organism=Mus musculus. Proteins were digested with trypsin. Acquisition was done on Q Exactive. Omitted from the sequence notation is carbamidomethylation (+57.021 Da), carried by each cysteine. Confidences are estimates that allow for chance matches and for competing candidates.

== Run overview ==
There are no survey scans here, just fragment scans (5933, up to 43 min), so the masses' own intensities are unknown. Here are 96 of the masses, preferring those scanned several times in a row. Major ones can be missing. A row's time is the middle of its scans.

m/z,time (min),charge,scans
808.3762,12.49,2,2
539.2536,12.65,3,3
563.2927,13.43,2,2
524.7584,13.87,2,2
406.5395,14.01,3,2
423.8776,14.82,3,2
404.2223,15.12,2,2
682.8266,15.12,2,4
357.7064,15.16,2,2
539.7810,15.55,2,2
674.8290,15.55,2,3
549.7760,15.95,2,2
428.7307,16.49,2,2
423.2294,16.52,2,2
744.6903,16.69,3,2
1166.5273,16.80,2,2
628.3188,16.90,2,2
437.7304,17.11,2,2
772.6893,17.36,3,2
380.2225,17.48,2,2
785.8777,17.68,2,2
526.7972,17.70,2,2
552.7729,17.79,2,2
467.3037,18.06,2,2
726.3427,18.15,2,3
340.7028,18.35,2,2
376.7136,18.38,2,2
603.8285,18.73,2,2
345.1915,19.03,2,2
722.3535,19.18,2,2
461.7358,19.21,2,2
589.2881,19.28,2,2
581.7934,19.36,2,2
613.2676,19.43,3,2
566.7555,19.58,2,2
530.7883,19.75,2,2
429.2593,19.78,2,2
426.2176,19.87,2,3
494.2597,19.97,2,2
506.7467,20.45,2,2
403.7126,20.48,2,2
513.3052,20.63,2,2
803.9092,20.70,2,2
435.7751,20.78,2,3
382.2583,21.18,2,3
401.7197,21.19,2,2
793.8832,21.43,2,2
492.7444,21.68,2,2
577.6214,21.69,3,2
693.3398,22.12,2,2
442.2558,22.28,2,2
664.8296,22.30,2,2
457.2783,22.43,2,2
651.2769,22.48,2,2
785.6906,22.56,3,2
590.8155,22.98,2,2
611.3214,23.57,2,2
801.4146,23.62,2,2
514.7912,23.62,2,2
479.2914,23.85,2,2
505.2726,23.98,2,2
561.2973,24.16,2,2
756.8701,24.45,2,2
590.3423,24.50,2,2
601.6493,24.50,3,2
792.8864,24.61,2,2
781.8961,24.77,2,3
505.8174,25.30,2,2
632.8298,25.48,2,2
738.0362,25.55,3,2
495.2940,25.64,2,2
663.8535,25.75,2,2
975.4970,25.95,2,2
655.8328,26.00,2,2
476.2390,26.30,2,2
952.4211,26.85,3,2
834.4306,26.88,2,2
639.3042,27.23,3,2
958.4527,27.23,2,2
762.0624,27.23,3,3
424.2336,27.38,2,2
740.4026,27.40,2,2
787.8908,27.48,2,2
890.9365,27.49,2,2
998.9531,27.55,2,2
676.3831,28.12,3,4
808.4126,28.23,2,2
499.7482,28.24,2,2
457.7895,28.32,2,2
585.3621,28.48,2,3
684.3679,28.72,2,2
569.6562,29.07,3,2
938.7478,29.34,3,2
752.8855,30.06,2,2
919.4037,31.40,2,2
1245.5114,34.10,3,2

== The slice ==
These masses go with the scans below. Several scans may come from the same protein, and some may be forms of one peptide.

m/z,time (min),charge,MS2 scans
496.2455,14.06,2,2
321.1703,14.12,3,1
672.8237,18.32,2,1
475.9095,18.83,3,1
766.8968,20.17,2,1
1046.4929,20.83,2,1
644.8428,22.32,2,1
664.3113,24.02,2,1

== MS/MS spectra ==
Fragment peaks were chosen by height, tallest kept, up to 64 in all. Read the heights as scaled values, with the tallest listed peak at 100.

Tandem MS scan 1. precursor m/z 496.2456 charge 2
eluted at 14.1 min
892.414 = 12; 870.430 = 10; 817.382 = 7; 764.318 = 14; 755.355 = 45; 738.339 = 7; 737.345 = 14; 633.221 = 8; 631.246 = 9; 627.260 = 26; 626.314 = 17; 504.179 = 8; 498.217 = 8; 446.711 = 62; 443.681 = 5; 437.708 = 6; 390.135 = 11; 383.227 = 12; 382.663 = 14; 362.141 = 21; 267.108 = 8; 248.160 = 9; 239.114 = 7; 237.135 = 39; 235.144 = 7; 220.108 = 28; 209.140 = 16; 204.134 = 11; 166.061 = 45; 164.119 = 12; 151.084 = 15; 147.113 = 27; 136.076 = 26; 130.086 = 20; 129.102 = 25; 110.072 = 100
Shortlist: {"VHENEITK with a sodium ion in place of a proton (+21.982 Da) (unlocalised)": "very likely"}
From: Decorin (Dcn, P28654)
Annotated peaks: 110.07 [imm. H]; 129.10 [y1-H2O]; 130.09 [y1-NH3]; 147.11 [y1]; 209.14 [a2]; 237.14 [b2]; 239.11 [int. HE-CO]; 248.16 [y2]; 267.11 [int. HE]; 437.71 [y7-H2O²⁺]; 446.71 [y7²⁺]; 626.31 [y5]; 631.25 [b5]; 737.35 [y6-H2O]; 755.36 [y6]; 892.41 [y7]

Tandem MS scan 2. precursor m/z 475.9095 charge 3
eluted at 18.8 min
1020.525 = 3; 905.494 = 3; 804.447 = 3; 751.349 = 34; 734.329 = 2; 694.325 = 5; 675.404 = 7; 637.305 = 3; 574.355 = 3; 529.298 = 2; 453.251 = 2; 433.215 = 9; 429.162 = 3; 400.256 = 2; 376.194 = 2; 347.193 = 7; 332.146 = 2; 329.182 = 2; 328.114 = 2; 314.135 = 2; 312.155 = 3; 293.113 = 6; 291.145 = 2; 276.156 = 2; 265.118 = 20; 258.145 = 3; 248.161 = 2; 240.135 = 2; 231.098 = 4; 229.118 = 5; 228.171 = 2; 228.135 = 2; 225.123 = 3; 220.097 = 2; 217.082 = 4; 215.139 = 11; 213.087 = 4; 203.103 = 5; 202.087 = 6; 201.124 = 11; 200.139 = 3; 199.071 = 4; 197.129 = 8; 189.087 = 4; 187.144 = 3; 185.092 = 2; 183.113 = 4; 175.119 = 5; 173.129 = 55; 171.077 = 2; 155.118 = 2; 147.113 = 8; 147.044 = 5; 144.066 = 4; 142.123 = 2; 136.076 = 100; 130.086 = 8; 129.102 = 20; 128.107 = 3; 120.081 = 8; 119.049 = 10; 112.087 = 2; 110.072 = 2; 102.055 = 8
Shortlist: {"YELDTETVKAEK": "near certain"}
From: Myocilin (Myoc, O70624)
Annotated peaks: 102.06 [imm. E]; 129.10 [y1-H2O]; 130.09 [y1-NH3]; 136.08 [imm. Y]; 147.11 [y1]; 258.15 [y2-H2O]; 265.12 [a2]; 276.16 [y2]; 293.11 [b2]; 314.14 [int. TET-H2O]; 329.18 [y3-H2O]; 332.15 [int. TET]; 347.19 [y3]; 400.26 [int. TVKA]; 453.25 [y8²⁺]; 574.36 [y5]; 675.40 [y6]; 804.45 [y7]; 905.49 [y8]; 1020.53 [y9]

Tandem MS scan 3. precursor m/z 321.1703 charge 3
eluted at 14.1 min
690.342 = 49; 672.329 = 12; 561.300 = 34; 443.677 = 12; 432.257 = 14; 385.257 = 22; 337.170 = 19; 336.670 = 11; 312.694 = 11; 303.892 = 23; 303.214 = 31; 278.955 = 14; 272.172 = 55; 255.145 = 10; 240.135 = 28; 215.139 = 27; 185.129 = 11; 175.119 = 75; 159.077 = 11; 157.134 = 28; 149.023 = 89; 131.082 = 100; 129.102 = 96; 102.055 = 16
Shortlist: {"SALEEEKR": "near certain"}
From: Myocilin (Myoc, O70624)
Annotated peaks: 102.06 [imm. E]; 131.08 [a2]; 157.13 [int. AL-CO]; 159.08 [b2]; 175.12 [y1]; 185.13 [int. AL]; 303.21 [y2]; 336.67 [y5-H2O²⁺]; 432.26 [y3]; 561.30 [y4]; 672.33 [y5-H2O]; 690.34 [y5]

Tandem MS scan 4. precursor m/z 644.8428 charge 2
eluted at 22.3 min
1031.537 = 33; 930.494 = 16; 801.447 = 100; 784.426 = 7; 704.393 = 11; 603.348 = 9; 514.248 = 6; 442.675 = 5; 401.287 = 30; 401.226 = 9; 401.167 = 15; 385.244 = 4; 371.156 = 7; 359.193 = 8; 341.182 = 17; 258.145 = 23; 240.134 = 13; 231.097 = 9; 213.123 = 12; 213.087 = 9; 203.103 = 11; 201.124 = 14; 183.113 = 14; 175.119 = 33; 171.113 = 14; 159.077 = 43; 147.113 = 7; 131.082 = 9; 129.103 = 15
Shortlist: {"TGVTEPTSDILR": "near certain"}
From: Mast cell protease 4 (Mcpt4, Q3UN88)
Annotated peaks: 131.08 [a2]; 159.08 [b2]; 175.12 [y1]; 183.11 [int. VT-H2O]; 201.12 [int. VT]; 203.10 [int. TE-CO]; 213.09 [int. TE-H2O]; 231.10 [int. TE]; 240.13 [b3-H2O]; 258.15 [b3]; 341.18 [b4-H2O]; 359.19 [b4]; 401.17 [int. PTSD]; 401.23 [y7²⁺]; 401.29 [y3]; 514.25 [int. PTSDI]; 603.35 [y5]; 704.39 [y6]; 784.43 [y7-NH3]; 801.45 [y7]; 930.49 [y8]; 1031.54 [y9]

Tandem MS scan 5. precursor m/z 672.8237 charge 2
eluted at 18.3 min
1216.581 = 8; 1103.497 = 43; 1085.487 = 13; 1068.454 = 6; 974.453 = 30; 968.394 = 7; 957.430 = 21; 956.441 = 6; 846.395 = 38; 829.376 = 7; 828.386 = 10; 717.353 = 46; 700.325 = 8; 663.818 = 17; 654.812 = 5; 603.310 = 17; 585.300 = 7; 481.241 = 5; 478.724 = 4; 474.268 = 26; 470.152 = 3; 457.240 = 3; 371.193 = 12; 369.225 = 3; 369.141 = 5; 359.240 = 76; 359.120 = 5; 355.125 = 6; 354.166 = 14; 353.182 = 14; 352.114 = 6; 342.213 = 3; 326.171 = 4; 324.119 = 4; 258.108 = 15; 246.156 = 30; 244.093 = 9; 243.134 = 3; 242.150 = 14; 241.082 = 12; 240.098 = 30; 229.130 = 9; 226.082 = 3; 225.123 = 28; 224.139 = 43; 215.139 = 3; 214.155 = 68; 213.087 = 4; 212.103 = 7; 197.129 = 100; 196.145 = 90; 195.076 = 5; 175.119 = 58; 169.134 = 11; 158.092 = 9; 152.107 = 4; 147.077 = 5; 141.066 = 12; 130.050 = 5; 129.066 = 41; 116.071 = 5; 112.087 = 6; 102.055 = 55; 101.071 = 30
Shortlist: {"QLEQENEDLAR": "near certain"}
From: Myocilin (Myoc, O70624)
Annotated peaks: 101.07 [a1]; 102.06 [imm. E]; 112.09 [imm. R-NH3]; 158.09 [y1-NH3]; 175.12 [y1]; 214.16 [a2]; 215.14 [int. LE-CO]; 224.14 [b2-H2O]; 225.12 [b2-NH3]; 226.08 [int. EN-H2O]; 229.13 [y2-NH3]; 240.10 [int. EQ-H2O]; 242.15 [b2]; 243.13 [int. LE]; 244.09 [int. EN]; 246.16 [y2]; 258.11 [int. EQ]; 342.21 [y3-NH3]; 353.18 [b3-H2O]; 354.17 [b3-NH3]; 359.12 [int. NED]; 359.24 [y3]; 371.19 [b3]; 457.24 [y4-NH3]; 474.27 [y4]; 478.72 [y8-H2O²⁺]; 481.24 [b4-H2O]; 585.30 [y5-H2O]; 603.31 [y5]; 663.82 [prec-H2O²⁺]; 700.33 [y6-NH3]; 717.35 [y6]; 828.39 [y7-H2O]; 829.38 [y7-NH3]; 846.40 [y7]; 956.44 [y8-H2O]; 957.43 [y8-NH3]; 968.39 [b8-H2O]; 974.45 [y8]; 1085.49 [y9-H2O]; 1103.50 [y9]; 1216.58 [y10]

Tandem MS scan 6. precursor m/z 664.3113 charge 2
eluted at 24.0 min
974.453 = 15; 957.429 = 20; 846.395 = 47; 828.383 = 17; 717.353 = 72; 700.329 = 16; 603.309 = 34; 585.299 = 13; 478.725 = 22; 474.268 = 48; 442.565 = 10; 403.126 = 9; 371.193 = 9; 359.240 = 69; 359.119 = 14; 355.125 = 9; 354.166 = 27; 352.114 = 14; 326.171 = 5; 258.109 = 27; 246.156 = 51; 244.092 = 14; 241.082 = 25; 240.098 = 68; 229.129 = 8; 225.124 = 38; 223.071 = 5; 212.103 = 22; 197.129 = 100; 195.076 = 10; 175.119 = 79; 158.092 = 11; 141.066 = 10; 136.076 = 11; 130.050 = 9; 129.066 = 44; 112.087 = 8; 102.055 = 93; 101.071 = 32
Compared with scan 5, this peptide measures about 17.02 Da lighter. Recurring here: scan 5's y1, y2, y3, y4, y5, y6, y7 and y8. Moved by the same mass: that scan's b2 to 225.12, b3 to 354.17.
Shortlist: {"(pyro)-QLEQENEDLAR": "near certain"}
From: Myocilin (Myoc, O70624)
Annotated peaks: 101.07 [imm. Q]; 102.06 [imm. E]; 112.09 [imm. R-NH3]; 158.09 [y1-NH3]; 175.12 [y1]; 197.13 [a2]; 225.12 [b2]; 229.13 [y2-NH3]; 240.10 [int. EQ-H2O]; 244.09 [int. EN]; 246.16 [y2]; 258.11 [int. EQ]; 326.17 [a3]; 354.17 [b3]; 359.12 [int. NED]; 359.24 [y3]; 371.19 [int. LEQ]; 474.27 [y4]; 478.73 [y8-H2O²⁺]; 585.30 [y5-H2O]; 603.31 [y5]; 700.33 [y6-NH3]; 717.35 [y6]; 828.38 [y7-H2O]; 846.40 [y7]; 957.43 [y8-NH3]; 974.45 [y8]

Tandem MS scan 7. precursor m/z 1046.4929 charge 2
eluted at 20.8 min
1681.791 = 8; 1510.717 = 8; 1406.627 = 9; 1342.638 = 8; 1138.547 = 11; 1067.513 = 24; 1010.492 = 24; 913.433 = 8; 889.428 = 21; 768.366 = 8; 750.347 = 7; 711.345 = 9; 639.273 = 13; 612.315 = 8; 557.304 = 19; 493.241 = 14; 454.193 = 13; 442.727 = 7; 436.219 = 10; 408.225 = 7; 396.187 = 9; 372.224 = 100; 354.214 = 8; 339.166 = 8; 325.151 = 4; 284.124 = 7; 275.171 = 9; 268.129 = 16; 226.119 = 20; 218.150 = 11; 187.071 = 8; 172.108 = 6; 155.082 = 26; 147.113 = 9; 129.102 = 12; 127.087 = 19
Shortlist: {"GEAGPP(ox)GPAGFAGPP(ox)GADGQPGAK": "likely"}
From: Collagen alpha-1(I) chain (Col1a1, P11087), if the peptide is right
Annotated peaks: 127.09 [int. GP-CO]; 129.10 [y1-H2O]; 147.11 [y1]; 155.08 [int. GP]; 187.07 [b2]; 218.15 [y2]; 226.12 [int. QP]; 268.13 [int. GPP(ox)]; 275.17 [y3]; 325.15 [int. GPP(ox)G]; 339.17 [int. AGPP(ox)]; 354.21 [y4-H2O]; 372.22 [y4]; 396.19 [int. P(ox)GPAG]; 436.22 [int. PP(ox)GPA]; 454.19 [int. PP(ox)GAD]; 493.24 [int. PP(ox)GPAG]; 557.30 [y6]; 750.35 [b9]; 889.43 [y20²⁺]; 913.43 [y10]; 1010.49 [y11]; 1067.51 [y12]; 1138.55 [y13]; 1342.64 [y15]; 1510.72 [y17]

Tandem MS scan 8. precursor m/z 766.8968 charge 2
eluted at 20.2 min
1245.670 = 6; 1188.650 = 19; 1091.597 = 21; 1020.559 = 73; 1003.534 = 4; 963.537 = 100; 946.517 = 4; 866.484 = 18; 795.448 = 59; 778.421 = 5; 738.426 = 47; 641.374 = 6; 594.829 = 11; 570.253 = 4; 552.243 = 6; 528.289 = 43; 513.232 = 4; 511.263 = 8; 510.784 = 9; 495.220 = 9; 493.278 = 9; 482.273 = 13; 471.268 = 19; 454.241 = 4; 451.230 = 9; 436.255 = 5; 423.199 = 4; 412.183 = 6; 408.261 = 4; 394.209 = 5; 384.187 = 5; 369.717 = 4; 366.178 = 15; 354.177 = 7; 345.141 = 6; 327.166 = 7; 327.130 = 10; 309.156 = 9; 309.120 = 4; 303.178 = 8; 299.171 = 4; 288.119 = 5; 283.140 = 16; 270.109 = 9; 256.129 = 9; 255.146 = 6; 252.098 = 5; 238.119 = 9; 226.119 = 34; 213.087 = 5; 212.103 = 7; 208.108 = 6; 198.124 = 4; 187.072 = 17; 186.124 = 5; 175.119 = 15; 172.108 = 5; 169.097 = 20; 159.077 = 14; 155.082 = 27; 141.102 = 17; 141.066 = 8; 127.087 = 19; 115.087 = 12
Shortlist: {"GETGPAGPAGPIGPAGAR": "near certain"}
From: Collagen alpha-1(I) chain (Col1a1, P11087)
Annotated peaks: 127.09 [int. GP-CO]; 141.10 [int. PA-CO]; 155.08 [int. GP]; 159.08 [a2]; 169.10 [int. PA]; 175.12 [y1]; 187.07 [b2]; 226.12 [int. GPA]; 238.12 [int. TGP-H2O]; 256.13 [int. TGP]; 270.11 [b3-H2O]; 283.14 [int. GPAG]; 288.12 [b3]; 303.18 [y3]; 327.13 [b4-H2O]; 327.17 [int. TGPA]; 345.14 [b4]; 394.21 [int. PAGPA]; 436.26 [int. PAGPI]; 451.23 [int. PAGPAG]; 454.24 [y5-NH3]; 471.27 [y5]; 482.27 [y11²⁺]; 493.28 [int. PAGPIG]; 495.22 [b6-H2O]; 510.78 [y12²⁺]; 511.26 [y6-NH3]; 513.23 [b6]; 528.29 [y6]; 552.24 [b7-H2O]; 570.25 [b7]; 594.83 [y14²⁺]; 641.37 [y7]; 738.43 [y8]; 778.42 [y9-NH3]; 795.45 [y9]; 866.48 [y10]; 946.52 [y11-NH3]; 963.54 [y11]; 1003.53 [y12-NH3]; 1020.56 [y12]; 1091.60 [y13]; 1188.65 [y14]; 1245.67 [y15]

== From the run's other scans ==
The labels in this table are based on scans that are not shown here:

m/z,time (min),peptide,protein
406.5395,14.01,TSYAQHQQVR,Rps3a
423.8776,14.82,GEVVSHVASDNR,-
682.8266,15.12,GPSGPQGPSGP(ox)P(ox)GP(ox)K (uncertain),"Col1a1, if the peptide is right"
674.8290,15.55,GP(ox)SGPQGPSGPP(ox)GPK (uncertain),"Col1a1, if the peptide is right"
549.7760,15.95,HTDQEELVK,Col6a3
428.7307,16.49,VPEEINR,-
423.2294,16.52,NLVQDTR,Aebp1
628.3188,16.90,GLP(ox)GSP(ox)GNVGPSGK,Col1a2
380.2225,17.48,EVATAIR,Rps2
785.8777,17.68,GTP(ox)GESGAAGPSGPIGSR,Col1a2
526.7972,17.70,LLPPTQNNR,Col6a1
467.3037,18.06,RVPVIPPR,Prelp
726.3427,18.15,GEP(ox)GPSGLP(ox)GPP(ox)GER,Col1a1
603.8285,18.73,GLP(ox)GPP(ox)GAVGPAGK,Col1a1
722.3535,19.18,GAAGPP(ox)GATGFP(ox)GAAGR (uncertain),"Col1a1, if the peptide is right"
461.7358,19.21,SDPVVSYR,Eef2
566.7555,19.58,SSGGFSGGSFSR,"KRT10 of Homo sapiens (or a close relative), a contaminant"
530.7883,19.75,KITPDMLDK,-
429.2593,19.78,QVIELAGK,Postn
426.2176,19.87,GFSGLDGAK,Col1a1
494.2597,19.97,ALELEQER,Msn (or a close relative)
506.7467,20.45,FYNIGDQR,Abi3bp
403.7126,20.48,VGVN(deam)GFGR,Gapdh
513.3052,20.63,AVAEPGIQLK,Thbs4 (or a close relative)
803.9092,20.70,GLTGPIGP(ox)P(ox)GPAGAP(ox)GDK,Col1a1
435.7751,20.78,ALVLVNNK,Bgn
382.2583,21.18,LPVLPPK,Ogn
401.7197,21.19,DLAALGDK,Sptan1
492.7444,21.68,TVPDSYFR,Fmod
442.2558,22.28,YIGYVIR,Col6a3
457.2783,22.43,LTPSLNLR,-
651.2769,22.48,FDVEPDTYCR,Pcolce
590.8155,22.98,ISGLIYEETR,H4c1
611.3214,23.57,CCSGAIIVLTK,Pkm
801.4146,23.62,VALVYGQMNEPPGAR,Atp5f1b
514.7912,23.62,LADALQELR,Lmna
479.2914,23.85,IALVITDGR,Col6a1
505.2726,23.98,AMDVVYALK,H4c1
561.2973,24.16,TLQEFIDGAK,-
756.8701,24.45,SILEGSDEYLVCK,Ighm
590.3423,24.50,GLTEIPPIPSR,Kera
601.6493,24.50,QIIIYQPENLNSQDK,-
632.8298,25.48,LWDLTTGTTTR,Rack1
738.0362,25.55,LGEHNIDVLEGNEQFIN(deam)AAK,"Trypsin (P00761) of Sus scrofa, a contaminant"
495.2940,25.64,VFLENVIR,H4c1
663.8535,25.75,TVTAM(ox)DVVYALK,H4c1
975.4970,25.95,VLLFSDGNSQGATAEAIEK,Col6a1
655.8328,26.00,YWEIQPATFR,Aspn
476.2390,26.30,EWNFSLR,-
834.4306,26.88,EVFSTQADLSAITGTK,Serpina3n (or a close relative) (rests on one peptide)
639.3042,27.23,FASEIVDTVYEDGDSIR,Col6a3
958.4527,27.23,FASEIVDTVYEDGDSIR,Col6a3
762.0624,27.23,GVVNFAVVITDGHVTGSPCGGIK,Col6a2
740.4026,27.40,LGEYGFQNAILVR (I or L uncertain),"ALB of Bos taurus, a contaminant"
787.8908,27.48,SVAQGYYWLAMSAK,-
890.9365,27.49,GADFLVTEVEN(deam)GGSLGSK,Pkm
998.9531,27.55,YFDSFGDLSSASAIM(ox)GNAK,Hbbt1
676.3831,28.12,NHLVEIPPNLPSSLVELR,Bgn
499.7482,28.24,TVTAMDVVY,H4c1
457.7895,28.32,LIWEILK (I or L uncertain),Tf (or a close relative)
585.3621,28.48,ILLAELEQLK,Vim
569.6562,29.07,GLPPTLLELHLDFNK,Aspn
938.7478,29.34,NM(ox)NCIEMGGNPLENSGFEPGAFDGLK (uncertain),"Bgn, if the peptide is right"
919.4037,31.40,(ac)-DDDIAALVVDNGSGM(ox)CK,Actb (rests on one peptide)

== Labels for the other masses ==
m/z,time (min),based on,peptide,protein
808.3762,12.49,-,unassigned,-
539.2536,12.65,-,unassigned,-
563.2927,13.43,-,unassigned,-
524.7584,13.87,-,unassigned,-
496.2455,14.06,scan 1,"VHENEITK and a sodium ion in place of a proton (+21.982 Da), position not fixed by the fragments",Dcn
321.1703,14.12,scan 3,SALEEEKR,Myoc
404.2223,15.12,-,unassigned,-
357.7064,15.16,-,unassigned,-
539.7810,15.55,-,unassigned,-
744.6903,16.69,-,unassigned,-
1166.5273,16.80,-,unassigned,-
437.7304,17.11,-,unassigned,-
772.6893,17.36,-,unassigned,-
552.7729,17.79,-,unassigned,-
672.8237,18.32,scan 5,QLEQENEDLAR,Myoc
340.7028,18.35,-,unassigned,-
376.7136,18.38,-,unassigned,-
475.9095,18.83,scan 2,YELDTETVKAEK,Myoc
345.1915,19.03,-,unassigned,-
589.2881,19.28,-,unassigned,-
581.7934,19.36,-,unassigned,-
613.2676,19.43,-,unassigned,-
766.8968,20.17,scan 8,GETGPAGPAGPIGPAGAR,Col1a1
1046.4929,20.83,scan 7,GEAGPP(ox)GPAGFAGPP(ox)GADGQPGAK (uncertain),"Col1a1, if the peptide is right"
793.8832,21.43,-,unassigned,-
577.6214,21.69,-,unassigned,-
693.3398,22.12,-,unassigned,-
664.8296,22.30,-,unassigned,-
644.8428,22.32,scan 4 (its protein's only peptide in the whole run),TGVTEPTSDILR,Mcpt4 (rests on one peptide)
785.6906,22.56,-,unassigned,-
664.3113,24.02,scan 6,(pyro)-QLEQENEDLAR,Myoc
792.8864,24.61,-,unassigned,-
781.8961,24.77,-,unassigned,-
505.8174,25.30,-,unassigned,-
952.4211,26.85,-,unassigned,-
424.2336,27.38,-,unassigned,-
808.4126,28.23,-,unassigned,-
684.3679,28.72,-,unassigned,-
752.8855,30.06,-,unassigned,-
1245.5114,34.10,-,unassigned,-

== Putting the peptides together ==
- Scans 2, 3, 5 and 6: 3 peptides of Myocilin (Myoc, O70624). These scans cover residues 136-154 and 333-344 of its 490 residues.